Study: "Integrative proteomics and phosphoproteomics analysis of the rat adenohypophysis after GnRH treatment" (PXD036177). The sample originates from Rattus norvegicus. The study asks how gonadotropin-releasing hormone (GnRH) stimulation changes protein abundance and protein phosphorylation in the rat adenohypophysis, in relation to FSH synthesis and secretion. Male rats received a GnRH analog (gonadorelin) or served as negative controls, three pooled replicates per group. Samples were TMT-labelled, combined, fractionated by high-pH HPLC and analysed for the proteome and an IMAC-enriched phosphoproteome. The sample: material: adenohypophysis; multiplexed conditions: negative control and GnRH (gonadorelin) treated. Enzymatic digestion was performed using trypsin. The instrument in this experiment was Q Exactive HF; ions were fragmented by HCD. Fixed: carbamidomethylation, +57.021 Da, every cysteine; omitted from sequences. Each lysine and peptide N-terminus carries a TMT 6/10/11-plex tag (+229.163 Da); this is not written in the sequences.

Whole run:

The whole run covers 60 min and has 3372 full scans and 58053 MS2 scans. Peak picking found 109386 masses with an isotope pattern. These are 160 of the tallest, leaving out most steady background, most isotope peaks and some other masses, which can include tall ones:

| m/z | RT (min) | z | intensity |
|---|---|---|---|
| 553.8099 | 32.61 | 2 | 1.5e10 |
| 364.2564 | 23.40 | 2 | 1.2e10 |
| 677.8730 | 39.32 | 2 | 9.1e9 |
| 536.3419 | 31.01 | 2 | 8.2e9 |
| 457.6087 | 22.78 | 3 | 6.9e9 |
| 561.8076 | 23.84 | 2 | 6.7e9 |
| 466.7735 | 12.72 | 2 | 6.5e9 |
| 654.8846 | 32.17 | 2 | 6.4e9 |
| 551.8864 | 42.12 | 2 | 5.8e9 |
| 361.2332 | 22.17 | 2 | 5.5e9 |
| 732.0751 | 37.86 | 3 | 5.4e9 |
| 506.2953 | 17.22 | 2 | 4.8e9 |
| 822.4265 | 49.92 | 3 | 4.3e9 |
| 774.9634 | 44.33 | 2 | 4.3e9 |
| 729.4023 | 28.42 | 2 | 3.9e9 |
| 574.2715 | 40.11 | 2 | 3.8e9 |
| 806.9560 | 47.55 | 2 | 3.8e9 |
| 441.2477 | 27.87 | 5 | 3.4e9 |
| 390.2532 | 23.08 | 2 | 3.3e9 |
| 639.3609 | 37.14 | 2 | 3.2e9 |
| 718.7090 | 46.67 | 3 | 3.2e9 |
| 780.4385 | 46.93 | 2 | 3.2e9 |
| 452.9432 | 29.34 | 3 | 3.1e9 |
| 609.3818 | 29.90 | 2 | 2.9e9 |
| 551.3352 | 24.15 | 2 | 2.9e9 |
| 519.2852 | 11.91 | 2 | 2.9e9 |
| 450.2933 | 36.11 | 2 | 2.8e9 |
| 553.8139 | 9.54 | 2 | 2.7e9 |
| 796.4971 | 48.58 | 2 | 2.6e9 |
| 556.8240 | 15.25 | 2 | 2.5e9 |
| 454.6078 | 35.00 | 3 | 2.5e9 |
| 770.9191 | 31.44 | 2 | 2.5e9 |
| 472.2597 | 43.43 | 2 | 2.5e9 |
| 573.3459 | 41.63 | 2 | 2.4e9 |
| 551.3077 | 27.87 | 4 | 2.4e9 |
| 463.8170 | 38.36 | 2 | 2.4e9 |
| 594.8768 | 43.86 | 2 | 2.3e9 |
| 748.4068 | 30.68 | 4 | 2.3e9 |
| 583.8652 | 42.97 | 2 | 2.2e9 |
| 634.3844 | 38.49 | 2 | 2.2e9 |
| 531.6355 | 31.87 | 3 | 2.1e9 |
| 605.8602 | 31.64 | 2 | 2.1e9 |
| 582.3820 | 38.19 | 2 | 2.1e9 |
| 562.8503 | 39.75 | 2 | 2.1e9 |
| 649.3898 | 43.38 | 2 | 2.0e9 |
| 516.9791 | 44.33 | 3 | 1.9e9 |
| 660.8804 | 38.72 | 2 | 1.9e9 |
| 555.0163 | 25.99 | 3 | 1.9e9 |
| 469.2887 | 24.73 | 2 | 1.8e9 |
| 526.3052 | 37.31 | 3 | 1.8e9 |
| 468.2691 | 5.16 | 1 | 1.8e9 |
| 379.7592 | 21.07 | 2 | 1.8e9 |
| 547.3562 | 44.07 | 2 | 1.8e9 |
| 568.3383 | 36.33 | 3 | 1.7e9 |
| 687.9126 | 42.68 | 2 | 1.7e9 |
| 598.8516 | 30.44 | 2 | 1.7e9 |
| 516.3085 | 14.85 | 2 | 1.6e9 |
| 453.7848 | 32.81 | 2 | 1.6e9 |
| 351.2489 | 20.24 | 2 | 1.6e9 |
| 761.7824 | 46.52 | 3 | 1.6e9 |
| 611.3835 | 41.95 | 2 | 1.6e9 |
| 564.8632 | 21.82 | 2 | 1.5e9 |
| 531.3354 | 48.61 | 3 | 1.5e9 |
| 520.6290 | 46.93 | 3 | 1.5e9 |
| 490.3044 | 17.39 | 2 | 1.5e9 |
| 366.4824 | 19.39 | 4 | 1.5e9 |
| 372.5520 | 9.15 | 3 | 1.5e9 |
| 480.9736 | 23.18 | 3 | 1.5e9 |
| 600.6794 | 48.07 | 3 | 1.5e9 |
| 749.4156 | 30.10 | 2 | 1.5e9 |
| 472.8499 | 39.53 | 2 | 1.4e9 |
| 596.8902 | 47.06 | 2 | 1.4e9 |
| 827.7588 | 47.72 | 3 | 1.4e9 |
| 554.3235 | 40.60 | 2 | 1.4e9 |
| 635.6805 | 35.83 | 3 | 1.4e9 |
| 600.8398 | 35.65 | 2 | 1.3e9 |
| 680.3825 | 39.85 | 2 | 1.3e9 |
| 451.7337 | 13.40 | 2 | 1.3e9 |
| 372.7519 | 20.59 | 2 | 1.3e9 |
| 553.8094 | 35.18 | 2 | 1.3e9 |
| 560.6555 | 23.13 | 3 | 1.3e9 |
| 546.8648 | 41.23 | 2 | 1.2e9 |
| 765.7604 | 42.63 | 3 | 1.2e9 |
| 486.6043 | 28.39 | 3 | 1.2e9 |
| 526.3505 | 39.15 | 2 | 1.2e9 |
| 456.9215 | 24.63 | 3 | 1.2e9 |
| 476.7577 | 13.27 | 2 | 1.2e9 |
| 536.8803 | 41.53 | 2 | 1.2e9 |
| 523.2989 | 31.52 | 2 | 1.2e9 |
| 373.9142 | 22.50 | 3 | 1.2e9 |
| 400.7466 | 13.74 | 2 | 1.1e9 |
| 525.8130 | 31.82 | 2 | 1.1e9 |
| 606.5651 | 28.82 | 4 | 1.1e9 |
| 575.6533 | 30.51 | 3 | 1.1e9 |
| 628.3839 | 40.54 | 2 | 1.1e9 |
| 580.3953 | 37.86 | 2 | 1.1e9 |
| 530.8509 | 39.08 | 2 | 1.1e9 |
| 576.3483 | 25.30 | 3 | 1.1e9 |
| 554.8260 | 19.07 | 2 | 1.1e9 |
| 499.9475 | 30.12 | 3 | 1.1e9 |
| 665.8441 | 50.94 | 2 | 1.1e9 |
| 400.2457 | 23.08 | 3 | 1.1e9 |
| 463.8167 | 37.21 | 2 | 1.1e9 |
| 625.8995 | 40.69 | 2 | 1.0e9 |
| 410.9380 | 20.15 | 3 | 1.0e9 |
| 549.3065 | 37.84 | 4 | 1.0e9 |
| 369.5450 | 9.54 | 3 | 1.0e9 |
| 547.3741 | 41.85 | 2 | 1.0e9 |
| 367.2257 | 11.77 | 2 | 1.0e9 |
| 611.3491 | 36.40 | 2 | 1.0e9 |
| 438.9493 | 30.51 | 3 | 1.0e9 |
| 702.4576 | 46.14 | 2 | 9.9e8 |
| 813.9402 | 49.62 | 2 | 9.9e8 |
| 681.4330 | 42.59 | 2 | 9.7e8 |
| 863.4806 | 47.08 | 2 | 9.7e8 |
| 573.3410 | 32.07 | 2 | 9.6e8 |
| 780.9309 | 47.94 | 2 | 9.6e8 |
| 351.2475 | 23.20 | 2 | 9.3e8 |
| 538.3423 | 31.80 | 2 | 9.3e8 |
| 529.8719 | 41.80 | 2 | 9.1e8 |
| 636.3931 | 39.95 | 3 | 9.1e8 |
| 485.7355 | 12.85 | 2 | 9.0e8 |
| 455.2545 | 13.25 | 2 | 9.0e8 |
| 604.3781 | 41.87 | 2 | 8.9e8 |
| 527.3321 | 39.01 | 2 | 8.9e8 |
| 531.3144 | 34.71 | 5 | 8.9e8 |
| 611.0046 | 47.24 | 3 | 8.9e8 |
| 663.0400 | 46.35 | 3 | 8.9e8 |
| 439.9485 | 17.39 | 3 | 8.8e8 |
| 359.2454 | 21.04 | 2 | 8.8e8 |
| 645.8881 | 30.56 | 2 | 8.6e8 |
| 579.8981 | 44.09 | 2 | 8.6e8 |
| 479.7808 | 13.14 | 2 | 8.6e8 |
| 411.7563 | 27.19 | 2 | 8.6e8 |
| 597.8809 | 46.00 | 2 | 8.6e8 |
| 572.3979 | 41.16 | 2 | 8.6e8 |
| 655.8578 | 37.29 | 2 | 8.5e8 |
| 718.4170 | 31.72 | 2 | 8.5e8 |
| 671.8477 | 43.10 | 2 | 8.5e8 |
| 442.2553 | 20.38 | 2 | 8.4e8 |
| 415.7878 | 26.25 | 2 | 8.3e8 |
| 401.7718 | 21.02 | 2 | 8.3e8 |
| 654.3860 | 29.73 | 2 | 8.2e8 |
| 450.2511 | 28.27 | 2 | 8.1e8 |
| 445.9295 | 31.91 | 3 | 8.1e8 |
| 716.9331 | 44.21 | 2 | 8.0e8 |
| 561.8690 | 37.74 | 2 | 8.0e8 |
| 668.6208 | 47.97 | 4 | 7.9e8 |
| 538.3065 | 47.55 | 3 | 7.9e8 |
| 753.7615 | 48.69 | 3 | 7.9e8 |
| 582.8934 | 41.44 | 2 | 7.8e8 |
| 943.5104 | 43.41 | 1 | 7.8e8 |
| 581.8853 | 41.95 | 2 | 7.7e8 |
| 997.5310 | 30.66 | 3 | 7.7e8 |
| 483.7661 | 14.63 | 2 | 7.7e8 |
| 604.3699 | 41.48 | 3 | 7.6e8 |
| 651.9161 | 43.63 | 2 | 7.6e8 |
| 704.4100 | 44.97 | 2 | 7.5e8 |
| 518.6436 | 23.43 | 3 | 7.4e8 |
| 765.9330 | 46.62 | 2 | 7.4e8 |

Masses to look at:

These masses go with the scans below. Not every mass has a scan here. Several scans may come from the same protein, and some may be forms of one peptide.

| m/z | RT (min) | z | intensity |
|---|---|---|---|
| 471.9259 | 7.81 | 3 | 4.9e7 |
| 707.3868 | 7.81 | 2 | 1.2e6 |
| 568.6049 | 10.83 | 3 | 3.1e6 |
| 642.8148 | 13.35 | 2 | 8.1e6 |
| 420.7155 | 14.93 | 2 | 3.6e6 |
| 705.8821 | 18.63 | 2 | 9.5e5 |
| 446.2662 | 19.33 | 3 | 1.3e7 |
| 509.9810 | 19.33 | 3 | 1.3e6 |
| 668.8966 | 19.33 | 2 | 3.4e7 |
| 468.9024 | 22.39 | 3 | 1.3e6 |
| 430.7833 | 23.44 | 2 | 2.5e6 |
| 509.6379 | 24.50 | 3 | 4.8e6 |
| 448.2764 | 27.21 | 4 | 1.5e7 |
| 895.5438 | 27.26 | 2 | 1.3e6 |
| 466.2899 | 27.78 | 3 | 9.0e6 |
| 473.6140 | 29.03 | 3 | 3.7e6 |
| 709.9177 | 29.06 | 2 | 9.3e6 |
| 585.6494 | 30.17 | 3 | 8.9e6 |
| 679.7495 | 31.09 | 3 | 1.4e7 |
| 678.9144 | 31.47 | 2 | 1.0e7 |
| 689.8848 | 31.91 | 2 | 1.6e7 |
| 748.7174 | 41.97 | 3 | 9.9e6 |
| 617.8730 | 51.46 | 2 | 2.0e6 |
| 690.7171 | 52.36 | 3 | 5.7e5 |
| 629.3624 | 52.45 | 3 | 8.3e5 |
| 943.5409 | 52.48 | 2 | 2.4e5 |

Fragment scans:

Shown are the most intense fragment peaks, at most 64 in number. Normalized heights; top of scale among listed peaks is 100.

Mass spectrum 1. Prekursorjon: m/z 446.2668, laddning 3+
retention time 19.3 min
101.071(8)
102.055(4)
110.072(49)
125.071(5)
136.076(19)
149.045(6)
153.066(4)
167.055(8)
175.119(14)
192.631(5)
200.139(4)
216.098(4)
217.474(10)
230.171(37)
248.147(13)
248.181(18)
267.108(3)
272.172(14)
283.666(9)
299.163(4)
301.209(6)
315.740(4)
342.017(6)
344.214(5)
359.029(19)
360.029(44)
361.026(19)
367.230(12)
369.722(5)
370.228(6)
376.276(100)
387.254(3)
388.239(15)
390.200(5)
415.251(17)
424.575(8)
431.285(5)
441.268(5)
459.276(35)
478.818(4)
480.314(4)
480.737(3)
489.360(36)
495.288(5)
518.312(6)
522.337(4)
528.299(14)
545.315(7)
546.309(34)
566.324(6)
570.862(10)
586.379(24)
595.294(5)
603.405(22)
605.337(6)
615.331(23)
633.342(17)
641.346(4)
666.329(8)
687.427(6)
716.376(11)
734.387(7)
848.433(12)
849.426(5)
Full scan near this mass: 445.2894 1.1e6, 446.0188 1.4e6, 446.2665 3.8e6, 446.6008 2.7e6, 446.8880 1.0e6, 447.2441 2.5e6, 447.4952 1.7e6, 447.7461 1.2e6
Best match: ASASSTNLK (99%)
Matched peaks: y1 376.276, y2 489.360, y3 603.405, b1 301.209, b2 388.239, b3 459.276, b4 546.309, b5 633.342, b6 734.387, b7 848.433, y3-NH3 586.379, y4-NH3 687.427, y4-NH3 2+ 344.214, b2-H2O 370.228, b3-H2O 441.268, b4-H2O 528.299, b5-H2O 615.331, b6-H2O 716.376, a3 431.285, a4 518.312, internal TN 216.098, tag ion 230.171

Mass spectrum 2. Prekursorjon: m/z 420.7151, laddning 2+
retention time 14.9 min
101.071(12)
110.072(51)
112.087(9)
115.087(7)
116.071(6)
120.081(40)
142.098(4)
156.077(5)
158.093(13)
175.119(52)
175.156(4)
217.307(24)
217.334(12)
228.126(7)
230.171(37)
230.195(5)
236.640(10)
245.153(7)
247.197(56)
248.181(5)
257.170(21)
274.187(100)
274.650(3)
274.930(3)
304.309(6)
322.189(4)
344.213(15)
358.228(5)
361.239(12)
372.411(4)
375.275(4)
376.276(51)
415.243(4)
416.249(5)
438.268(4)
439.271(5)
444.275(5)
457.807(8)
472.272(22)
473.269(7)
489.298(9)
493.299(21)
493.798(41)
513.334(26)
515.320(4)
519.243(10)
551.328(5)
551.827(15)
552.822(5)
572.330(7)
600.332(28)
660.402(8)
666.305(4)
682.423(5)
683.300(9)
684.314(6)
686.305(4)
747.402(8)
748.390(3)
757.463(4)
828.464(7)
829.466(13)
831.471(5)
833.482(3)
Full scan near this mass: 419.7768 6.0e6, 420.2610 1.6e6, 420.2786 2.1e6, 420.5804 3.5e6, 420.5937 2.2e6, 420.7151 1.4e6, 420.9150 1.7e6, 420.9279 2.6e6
Best match: not identified

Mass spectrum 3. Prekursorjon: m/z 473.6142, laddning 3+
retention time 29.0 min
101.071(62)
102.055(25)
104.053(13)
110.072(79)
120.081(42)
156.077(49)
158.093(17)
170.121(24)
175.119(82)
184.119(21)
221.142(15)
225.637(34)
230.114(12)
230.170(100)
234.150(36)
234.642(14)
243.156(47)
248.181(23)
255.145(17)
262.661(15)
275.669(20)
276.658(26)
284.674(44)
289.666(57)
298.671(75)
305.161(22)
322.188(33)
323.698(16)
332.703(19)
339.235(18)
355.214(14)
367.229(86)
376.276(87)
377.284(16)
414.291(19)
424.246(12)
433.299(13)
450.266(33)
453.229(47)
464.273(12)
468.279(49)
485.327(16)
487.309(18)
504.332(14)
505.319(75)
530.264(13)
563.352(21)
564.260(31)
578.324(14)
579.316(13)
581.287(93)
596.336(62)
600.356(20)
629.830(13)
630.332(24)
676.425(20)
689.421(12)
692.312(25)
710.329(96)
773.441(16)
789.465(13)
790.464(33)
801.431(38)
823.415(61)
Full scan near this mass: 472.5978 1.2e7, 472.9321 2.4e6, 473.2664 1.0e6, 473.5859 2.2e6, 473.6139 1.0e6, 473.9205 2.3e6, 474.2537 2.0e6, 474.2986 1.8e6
Best match: ALADSGGIEK (90%)
Matched peaks: y1 376.276, y2 505.319, b2 414.291, b3 485.327, b4 600.356, b7 801.431, y2-H2O 487.309, a7 773.441, imm E 102.055, tag ion 230.170
Looks chimeric with: HTQLEQMFR, 3+, precursor 473.59. Ions: y1 175.119, y2 322.188, y3 453.229, b2 468.279, y4 581.287, b3 596.336, y5 710.329, y6 823.415

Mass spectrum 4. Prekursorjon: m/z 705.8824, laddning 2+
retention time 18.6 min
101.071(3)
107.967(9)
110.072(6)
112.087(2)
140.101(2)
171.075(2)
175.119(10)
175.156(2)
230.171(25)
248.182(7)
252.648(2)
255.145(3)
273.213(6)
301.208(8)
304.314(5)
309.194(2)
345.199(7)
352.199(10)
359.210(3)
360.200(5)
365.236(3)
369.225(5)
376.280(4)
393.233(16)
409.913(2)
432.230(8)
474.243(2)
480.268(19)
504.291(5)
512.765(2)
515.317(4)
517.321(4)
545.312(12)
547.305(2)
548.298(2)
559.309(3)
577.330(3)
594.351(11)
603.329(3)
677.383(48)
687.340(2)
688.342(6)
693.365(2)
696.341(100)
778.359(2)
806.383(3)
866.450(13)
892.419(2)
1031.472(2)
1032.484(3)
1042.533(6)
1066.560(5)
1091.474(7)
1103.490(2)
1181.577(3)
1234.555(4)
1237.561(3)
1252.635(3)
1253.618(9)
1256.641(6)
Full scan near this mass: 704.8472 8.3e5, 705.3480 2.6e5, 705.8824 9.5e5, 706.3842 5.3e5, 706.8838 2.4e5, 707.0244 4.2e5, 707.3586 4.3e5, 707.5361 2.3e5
Best match: DSLPANSQPPR (50%); else something unlisted (50%)
Matched peaks: y1 175.119, y3 369.225, y8 866.450, y10 1066.560, b1 345.199, b2 432.230, b3 545.312, b8 1042.533, y2-NH3 255.145, y3-NH3 352.199, a3 517.321, imm Q 101.071, imm R-NH3 112.087, tag ion 230.171

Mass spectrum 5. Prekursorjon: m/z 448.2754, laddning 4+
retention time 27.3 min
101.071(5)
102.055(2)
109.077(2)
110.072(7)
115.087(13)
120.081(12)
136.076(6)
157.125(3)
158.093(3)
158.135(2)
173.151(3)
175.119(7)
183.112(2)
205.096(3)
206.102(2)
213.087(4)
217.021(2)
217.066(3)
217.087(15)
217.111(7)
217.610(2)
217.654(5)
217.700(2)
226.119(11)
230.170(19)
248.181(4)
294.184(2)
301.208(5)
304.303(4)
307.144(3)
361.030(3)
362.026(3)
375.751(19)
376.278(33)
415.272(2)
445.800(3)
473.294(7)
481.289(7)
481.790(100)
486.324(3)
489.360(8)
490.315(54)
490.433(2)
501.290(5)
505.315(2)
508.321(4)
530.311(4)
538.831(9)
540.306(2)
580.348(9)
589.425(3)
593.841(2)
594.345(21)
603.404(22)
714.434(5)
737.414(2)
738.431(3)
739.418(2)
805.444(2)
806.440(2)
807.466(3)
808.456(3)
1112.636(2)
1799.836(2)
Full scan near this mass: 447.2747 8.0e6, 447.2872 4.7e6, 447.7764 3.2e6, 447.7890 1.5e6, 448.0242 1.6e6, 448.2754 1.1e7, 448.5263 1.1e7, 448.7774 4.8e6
Best match: YKPDPQINK (99%)
Matched peaks: y1 376.278, y2 490.315, y3 603.404, b2 2+ 375.751, b4 2+ 481.790, b5 2+ 530.311, b6 2+ 594.345, y2-NH3 473.294, y4-NH3 714.434, b3-H2O 2+ 415.272, internal PD 213.087, internal PQ 226.119, imm Q 101.071, imm Y 136.076, tag ion 230.170

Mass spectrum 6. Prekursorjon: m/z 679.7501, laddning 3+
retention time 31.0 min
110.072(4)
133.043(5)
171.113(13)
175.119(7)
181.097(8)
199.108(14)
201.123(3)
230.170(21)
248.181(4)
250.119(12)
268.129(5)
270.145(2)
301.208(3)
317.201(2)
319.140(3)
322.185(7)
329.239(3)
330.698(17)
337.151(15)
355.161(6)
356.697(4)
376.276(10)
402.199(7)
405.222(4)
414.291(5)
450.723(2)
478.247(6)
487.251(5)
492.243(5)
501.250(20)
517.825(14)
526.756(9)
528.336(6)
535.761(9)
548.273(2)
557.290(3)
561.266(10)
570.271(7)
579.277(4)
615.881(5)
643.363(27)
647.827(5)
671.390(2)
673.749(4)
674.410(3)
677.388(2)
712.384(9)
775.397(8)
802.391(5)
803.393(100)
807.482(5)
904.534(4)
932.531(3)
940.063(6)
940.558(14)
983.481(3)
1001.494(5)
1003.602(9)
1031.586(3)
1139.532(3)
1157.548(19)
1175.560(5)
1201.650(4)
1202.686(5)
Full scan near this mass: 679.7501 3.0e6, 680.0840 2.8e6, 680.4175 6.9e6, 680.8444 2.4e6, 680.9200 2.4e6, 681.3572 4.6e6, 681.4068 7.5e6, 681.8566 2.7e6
Best match: SAAAFKPVGSTSVK (90%)
Matched peaks: y1 376.276, y6 807.482, y8 1003.602, b1 317.201, b5 677.388, b6 2+ 517.825, b8 2+ 615.881, p-H2O 3+ 673.749, tag ion 230.170

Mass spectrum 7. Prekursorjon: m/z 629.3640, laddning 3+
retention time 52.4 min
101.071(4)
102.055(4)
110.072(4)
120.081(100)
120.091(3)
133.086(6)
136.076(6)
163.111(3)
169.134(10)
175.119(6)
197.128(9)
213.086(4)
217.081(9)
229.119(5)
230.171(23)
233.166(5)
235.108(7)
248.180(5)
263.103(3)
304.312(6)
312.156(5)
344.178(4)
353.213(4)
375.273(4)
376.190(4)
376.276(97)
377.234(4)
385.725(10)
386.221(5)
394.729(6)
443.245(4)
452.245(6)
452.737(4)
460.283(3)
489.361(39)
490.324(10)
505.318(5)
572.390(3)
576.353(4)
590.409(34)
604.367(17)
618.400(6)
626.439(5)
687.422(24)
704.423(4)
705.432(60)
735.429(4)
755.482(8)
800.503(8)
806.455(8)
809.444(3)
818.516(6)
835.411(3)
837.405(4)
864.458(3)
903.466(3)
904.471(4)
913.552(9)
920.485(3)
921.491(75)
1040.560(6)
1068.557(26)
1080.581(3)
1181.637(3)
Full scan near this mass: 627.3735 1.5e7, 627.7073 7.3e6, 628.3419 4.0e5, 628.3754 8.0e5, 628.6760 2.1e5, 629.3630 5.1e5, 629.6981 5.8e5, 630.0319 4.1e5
Best match: FLNTTDFLDTIK (99%)
Matched peaks: y1 376.276, y2 489.361, y3 590.409, y4 705.432, y5 818.516, b1 377.234, b2 490.324, b3 604.367, b5 806.455, b6 921.491, b7 1068.557, b8 1181.637, y3-H2O 572.390, y4-H2O 687.422, y5-H2O 800.503, b6-H2O 903.466, b6-NH3 904.471, a7 1040.560, internal TD 217.081, internal LD 229.119, internal DF-CO 235.108, internal DF 263.103, internal DFL 376.190, imm F 120.081, tag ion 230.171

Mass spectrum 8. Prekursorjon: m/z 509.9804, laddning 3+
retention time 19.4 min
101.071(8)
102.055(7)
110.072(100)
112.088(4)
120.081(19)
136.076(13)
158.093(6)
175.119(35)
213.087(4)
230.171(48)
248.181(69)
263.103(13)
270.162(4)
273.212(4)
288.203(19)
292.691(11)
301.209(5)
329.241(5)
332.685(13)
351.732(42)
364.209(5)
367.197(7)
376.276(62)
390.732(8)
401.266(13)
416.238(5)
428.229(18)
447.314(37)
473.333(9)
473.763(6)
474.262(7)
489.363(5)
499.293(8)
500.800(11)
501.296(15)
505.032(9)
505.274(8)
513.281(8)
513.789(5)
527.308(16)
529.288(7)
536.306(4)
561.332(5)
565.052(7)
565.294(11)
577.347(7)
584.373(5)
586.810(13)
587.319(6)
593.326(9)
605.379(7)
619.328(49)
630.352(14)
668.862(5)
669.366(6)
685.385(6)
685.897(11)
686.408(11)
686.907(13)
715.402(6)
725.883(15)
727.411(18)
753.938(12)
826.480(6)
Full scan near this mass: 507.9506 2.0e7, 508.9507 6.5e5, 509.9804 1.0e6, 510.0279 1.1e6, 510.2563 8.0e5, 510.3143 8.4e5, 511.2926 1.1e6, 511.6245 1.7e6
Best match: KDVPPSAVTR (99%)
Matched peaks: y1 175.119, y6 630.352, y7 727.411, y7 2+ 364.209, y8 826.480, b2 2+ 351.732, b3 2+ 401.266, y1-NH3 158.093, imm R-NH3 112.088, tag ion 230.171

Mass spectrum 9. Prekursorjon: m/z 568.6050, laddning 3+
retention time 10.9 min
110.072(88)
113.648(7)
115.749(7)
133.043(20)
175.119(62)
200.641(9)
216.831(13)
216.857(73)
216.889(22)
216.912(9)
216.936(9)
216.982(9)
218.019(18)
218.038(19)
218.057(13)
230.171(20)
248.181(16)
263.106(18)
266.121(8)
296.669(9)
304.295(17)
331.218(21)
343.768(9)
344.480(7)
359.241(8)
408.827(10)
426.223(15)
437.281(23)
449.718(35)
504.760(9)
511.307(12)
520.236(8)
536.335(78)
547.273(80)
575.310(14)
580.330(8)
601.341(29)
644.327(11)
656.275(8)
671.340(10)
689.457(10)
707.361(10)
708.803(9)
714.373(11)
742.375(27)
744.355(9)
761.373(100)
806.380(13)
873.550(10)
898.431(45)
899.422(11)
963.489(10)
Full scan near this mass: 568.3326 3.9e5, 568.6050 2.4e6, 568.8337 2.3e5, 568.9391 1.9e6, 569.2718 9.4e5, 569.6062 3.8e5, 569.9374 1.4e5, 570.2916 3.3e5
Best match: TPM[Oxidation]CAHCNQAIR (99%)
Matched peaks: y1 175.119, y3 359.241, y5 601.341, y6 761.373, y7 898.431, y7 2+ 449.718, b1 331.218, b3 575.310, b5 806.380, b10 2+ 708.803, b3-CH4SO 511.307, b4-CH4SO 671.340, b5-CH4SO 742.375, p-CH4SO 3+ 547.273, imm H 110.072, imm C(cam) 133.043, tag ion 230.171

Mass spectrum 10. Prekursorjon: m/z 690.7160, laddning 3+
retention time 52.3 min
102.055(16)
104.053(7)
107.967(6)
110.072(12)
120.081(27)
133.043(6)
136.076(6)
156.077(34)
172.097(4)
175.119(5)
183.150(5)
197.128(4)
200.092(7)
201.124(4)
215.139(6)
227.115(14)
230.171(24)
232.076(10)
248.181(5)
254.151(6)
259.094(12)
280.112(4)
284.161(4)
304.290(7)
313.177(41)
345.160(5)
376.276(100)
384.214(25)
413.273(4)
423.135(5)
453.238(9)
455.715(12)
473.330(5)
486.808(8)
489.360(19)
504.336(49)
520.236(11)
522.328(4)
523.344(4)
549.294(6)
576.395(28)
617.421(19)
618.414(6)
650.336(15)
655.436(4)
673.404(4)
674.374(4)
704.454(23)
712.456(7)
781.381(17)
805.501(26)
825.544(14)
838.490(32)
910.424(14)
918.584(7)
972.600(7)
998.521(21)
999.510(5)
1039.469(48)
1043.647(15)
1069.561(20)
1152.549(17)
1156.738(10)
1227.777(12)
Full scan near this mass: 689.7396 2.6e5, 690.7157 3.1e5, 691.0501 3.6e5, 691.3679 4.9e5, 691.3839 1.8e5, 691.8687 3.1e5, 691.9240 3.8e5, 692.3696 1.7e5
Best match: STMTMEELLTSLQK (99%)
Matched peaks: y1 376.276, y2 504.336, y3 617.421, y4 704.454, y5 805.501, y6 918.584, b3 549.294, b4 650.336, b5 781.381, b6 910.424, b7 1039.469, b8 1152.549, imm E 102.055, imm M 104.053, tag ion 230.171

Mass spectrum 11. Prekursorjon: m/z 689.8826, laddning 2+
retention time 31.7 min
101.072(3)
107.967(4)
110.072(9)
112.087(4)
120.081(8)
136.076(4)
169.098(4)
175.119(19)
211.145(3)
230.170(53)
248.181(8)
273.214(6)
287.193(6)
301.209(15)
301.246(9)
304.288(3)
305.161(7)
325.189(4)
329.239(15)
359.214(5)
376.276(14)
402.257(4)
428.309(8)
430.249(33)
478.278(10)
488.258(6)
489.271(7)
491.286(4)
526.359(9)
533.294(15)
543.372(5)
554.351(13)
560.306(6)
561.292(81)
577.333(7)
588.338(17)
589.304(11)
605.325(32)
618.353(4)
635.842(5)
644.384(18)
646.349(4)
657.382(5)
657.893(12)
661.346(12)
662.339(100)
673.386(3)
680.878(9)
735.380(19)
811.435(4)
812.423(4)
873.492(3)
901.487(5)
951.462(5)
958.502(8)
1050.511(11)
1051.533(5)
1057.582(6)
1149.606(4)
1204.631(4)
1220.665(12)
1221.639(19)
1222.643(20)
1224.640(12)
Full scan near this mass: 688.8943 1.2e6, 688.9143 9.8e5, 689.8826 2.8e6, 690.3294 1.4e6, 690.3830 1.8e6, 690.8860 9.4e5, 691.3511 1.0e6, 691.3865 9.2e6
Best match: VVTN[Deamidated]QEGVFR (99%)
Matched peaks: y1 175.119, y4 478.278, y6 735.380, y8 951.462, y9 1050.511, b1 329.239, b2 428.309, b4 644.384, b6 901.487, b7 958.502, b8 1057.582, b9 1204.631, y2-NH3 305.161, y5-H2O 589.304, a1 301.246, a6 873.492, p-H2O 2+ 680.878, imm Q 101.072, imm R-NH3 112.087, imm F 120.081, tag ion 230.170

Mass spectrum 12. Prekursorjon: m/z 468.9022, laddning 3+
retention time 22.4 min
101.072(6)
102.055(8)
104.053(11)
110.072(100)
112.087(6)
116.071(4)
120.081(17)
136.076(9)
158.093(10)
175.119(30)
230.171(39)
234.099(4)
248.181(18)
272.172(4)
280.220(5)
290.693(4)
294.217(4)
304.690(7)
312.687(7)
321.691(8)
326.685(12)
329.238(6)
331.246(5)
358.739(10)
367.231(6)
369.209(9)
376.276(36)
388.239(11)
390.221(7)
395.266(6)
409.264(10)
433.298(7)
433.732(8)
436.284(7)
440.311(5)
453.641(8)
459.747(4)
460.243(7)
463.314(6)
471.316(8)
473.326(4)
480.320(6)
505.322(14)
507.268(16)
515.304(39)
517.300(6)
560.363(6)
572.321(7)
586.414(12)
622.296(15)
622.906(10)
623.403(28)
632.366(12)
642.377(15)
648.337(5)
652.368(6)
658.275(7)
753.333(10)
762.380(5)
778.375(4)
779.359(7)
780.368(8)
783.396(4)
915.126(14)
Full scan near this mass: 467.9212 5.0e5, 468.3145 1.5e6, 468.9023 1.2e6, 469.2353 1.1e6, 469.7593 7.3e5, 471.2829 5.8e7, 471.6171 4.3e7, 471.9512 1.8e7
Best match: VAN[Deamidated]HMDGFQR (98%)
Matched peaks: y1 175.119, y4 507.268, y5 622.296, y6 753.333, b1 329.238, b3 515.304, b4 652.368, b4 2+ 326.685, b5 783.396, y1-NH3 158.093, imm Q 101.072, imm M 104.053, imm H 110.072, imm R-NH3 112.087, imm F 120.081, tag ion 230.171

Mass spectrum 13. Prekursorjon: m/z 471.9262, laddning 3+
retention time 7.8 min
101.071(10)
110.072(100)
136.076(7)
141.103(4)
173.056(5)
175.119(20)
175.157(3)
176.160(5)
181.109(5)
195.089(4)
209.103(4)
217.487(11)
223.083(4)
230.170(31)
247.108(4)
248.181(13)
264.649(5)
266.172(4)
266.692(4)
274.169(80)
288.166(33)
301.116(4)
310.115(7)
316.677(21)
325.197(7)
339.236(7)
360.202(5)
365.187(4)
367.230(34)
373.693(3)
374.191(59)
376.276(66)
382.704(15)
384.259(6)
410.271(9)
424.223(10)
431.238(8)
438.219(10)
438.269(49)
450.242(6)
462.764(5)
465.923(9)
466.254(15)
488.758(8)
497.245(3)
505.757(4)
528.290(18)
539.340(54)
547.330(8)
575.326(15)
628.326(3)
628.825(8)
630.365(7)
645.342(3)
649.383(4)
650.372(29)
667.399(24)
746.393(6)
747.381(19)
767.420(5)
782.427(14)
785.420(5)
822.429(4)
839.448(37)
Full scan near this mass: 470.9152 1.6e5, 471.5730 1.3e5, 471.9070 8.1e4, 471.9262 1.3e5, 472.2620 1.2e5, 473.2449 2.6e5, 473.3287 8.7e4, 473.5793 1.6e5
Best match: HAHGDQYK (99%)
Matched peaks: y1 376.276, y2 539.340, y3 667.399, y4 782.427, y5 839.448, y6 2+ 488.758, b1 367.230, b2 438.269, b3 575.326, b3 2+ 288.166, b4 2+ 316.677, b5 747.381, b5 2+ 374.191, b6 2+ 438.219, y3-NH3 650.372, y5-NH3 822.429, b5-H2O 2+ 365.187, a1 339.236, a2 410.271, a3 547.330, p-H2O 3+ 465.923, p-NH3 3+ 466.254, internal GD 173.056, internal AH-CO 181.109, internal HG 195.089, internal AH 209.103, internal GDQ 301.116, internal HGD 310.115, imm Q 101.071, imm H 110.072, imm Y 136.076, tag ion 230.170

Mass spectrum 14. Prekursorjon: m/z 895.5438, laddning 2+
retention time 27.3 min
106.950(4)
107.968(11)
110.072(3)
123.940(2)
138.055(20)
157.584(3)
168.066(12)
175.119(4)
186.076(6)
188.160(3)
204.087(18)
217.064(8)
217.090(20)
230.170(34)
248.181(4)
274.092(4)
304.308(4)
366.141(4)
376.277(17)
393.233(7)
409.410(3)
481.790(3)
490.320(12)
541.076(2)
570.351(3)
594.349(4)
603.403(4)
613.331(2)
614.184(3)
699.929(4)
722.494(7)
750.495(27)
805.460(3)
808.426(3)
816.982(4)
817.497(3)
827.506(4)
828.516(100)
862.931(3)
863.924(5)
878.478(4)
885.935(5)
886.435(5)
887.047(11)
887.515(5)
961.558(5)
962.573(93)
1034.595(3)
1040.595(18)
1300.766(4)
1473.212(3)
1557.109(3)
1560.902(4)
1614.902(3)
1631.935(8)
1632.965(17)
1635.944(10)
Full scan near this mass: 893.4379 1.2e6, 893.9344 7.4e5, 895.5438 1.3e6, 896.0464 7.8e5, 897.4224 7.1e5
The same neutral mass as scan 5, in a different charge state and at about the same time. Shared peaks include scan 5's b4 2+, b6 2+, y1, y2 and y3.
Best match: YKPDPQINK (99%)
Matched peaks: y1 376.277, y2 490.320, y3 603.403, y5 828.516, y7 1040.595, b1 393.233, b2 750.495, b4 962.573, b4 2+ 481.790, b6 2+ 594.349, b7 1300.766, a2 722.494, tag ion 230.170

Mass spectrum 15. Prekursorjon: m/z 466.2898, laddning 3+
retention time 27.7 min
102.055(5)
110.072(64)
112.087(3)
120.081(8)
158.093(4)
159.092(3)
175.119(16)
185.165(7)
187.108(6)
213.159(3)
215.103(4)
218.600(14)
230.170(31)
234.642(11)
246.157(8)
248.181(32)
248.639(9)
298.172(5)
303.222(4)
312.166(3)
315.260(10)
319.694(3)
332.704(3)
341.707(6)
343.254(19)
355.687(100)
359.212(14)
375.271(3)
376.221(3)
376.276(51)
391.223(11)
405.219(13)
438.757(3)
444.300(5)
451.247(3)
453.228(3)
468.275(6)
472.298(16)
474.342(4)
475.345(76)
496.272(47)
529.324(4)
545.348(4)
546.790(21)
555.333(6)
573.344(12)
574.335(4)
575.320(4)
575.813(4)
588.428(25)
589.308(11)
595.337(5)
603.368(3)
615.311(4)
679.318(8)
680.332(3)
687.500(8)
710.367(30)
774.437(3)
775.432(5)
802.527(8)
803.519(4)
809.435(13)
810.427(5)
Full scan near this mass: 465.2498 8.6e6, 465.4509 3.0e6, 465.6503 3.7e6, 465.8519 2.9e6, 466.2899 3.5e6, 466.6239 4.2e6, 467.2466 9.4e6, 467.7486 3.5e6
Best match: EHVDVIVK (99%)
Matched peaks: y1 376.276, y2 475.345, y3 588.428, y4 687.500, y5 802.527, b1 359.212, b2 496.272, b2 2+ 248.639, b3 595.337, b3 2+ 298.172, b4 710.367, b4 2+ 355.687, b5 809.435, b5 2+ 405.219, a2 468.275, internal VI-CO 185.165, internal VD-CO 187.108, internal VI 213.159, internal VD 215.103, imm E 102.055, imm H 110.072, tag ion 230.170

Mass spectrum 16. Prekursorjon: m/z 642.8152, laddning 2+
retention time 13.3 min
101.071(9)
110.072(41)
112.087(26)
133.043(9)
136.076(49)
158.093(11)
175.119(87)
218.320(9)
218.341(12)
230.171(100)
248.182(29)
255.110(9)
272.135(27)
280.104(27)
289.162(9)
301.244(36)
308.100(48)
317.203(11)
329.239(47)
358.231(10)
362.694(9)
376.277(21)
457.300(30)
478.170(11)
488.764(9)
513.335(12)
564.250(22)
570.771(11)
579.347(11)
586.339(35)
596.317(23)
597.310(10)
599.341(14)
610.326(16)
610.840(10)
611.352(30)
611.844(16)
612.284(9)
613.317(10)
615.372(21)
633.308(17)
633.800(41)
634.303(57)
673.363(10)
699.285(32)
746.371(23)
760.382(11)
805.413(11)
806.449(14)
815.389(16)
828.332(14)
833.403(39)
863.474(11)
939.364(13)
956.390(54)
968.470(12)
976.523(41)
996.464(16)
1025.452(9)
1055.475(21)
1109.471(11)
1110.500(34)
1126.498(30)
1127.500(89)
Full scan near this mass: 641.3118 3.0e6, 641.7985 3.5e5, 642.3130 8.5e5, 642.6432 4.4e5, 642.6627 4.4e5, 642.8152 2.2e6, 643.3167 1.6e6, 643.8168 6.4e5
Best match: VQECSYNR (99%)
Matched peaks: y1 175.119, y2 289.162, y5 699.285, y6 828.332, y7 956.390, b1 329.239, b2 457.300, b3 586.339, b4 746.371, b5 833.403, b6 996.464, b7 1110.500, y1-NH3 158.093, y2-NH3 272.135, y7-NH3 939.364, b5-H2O 815.389, a1 301.244, a5 805.413, a6 968.470, p-H2O 2+ 633.800, p-NH3 2+ 634.303, imm Q 101.071, imm R-NH3 112.087, imm C(cam) 133.043, imm Y 136.076, tag ion 230.171

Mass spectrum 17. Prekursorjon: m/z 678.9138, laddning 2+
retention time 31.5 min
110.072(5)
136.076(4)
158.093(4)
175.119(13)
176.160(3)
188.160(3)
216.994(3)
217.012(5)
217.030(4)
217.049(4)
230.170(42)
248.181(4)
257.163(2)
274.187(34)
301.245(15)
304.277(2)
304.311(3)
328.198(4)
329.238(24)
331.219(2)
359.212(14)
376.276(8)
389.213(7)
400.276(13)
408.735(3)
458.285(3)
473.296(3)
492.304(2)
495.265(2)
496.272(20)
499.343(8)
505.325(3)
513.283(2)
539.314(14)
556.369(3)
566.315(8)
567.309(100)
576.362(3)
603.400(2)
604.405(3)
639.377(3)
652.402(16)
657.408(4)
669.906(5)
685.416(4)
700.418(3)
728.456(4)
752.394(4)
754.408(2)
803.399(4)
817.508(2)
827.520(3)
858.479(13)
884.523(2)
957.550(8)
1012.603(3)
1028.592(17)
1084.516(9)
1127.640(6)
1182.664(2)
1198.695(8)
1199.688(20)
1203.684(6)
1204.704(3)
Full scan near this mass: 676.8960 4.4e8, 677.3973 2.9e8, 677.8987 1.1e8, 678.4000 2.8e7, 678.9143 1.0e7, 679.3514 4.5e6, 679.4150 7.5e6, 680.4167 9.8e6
Best match: VAVGTAVGGAGLR (99%)
Matched peaks: y1 175.119, y8 700.418, y10 858.479, y11 957.550, y12 1028.592, b1 329.238, b2 400.276, b3 499.343, b4 556.369, b5 657.408, b6 728.456, b7 827.520, b8 884.523, b10 1012.603, y1-NH3 158.093, y3-NH3 328.198, y6-NH3 513.283, a1 301.245, p-H2O 2+ 669.906, tag ion 230.170

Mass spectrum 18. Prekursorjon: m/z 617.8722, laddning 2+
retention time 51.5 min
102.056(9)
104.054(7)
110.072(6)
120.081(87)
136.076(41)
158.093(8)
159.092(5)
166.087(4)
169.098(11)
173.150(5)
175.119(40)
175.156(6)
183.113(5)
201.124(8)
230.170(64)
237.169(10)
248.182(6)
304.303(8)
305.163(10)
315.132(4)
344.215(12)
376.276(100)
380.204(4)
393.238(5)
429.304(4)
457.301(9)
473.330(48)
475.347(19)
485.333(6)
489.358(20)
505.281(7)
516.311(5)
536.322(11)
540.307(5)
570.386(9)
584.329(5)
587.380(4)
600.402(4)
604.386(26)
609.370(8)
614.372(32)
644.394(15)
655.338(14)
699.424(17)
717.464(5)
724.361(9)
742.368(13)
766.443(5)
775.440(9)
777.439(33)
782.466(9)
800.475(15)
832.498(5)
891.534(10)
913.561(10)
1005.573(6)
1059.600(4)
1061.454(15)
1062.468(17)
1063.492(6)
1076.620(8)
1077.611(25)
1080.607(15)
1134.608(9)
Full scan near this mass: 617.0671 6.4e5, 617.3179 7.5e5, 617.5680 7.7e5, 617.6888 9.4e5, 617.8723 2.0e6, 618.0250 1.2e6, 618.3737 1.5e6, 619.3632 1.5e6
Best match: NILETLFR (99%)
Matched peaks: y1 175.119, y4 536.322, y7 891.534, b1 344.215, b2 457.301, b3 570.386, b4 699.424, b5 800.475, b6 913.561, y1-NH3 158.093, y2-NH3 305.163, b5-H2O 782.466, a2 429.304, imm E 102.056, imm F 120.081, tag ion 230.170

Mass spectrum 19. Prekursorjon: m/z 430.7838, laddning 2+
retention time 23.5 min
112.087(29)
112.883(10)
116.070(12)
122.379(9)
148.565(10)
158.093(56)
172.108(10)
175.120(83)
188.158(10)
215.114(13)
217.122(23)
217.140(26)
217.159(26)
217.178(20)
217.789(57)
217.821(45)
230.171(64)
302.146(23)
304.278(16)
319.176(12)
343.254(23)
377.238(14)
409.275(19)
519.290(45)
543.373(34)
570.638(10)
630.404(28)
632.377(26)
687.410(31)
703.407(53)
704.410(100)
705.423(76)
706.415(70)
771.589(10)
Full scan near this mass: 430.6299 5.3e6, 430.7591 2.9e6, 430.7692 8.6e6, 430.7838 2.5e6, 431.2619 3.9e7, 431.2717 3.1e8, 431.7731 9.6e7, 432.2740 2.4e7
Best match: none found

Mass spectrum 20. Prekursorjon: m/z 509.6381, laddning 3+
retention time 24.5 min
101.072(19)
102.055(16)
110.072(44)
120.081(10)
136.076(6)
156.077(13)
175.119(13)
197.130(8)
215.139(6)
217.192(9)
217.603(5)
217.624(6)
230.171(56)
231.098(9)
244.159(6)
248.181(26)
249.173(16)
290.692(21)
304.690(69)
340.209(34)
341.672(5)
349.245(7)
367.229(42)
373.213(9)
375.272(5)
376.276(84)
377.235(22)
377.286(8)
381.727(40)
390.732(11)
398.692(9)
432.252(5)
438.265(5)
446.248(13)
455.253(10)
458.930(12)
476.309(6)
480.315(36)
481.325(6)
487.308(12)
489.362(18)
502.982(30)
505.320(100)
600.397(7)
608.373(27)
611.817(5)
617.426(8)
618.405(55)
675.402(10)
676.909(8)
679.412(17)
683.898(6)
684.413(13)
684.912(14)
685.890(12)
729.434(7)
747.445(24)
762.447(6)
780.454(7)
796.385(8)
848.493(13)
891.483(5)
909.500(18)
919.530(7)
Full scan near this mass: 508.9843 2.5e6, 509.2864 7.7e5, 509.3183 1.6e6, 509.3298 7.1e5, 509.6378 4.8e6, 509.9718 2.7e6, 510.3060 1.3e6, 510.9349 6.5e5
Best match: HLQATEIEK (99%)
Matched peaks: y1 376.276, y2 505.320, y3 618.405, y4 747.445, y5 848.493, y6 919.530, b1 367.229, b2 480.315, b3 608.373, b3 2+ 304.690, b4 679.412, b4 2+ 340.209, b5 780.454, b5 2+ 390.732, b6 909.500, b6 2+ 455.253, y2-H2O 487.308, y2-H2O 2+ 244.159, y3-H2O 600.397, y4-H2O 729.434, b5-H2O 762.447, b5-H2O 2+ 381.727, b6-H2O 891.483, b6-H2O 2+ 446.248, internal TE 231.098, imm Q 101.072, imm E 102.055, imm H 110.072, tag ion 230.171

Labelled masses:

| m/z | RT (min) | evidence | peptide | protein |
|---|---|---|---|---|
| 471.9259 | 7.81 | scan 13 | HAHGDQYK | Idh2 |
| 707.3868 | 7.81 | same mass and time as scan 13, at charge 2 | HAHGDQYK | Idh2 |
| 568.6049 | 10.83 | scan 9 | TPM[Oxidation]CAHCNQAIR | Pdlim5 (or a close relative) |
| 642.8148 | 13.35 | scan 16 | VQECSYNR | Pkp4 |
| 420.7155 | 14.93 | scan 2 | unknown | - |
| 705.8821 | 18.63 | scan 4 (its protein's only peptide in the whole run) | DSLPANSQPPR (only a guess) | Kat6a, if the peptide is right (rests on one peptide) |
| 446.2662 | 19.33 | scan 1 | ASASSTNLK | Cs |
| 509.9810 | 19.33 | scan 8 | KDVPPSAVTR | Sacm1l |
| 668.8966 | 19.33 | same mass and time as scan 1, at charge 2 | ASASSTNLK | Cs |
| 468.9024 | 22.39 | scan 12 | VAN[Deamidated]HMDGFQR | Sacm1l |
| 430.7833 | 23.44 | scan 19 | unknown | - |
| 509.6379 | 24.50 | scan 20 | HLQATEIEK | Pdcd11 |
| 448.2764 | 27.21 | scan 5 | YKPDPQINK | Sacm1l |
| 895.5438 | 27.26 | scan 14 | YKPDPQINK | Sacm1l |
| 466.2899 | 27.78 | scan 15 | EHVDVIVK | Pdcd11 |
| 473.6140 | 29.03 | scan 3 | ALADSGGIEK | Pkp4 |
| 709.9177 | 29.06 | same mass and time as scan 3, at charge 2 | ALADSGGIEK | Pkp4 |
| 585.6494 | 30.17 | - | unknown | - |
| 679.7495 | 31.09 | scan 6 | SAAAFKPVGSTSVK | Pdlim5 (or a close relative) |
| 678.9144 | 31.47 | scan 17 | VAVGTAVGGAGLR | Syt5 |
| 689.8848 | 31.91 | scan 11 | VVTN[Deamidated]QEGVFR | Sacm1l |
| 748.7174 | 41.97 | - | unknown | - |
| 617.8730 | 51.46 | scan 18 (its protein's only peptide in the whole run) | NILETLFR | Large2 (rests on one peptide) |
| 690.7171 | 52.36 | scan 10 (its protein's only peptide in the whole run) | STMTMEELLTSLQK | Shprh (rests on one peptide) |
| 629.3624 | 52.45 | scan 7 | FLNTTDFLDTIK | Idh2 |
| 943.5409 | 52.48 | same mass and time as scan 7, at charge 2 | FLNTTDFLDTIK | Idh2 |

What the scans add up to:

- Scans 3 and 16: 2 peptides of Plakophilin 4 (Pkp4, F1M2K6). These scans cover residues 444-451 and 910-919 of its 1146 residues.
- Scans 5, 8, 11, 12 and 14: 4 peptides of Phosphatidylinositol-3-phosphatase SAC1 (Sacm1l, Q9ES21). These scans cover residues 46-55, 272-290 and 377-386 of its 587 residues.
- Scans 6 and 9: 2 peptides of Isoform 2 of PDZ and LIM domain protein 5 (Pdlim5, Q62920-2). These scans cover residues 232-245 and 303-314 of its 482 residues. Each could also come from a close relative.
- Scans 7 and 13: 2 peptides of Isocitrate dehydrogenase [NADP], mitochondrial (Idh2, P56574). These scans cover residues 173-180 and 431-442 of its 452 residues.
- Scans 15 and 20: 2 peptides of Programmed cell death 11 (Pdcd11, A0A8I6AB17). These scans cover residues 1551-1559 and 1681-1688 of its 1794 residues.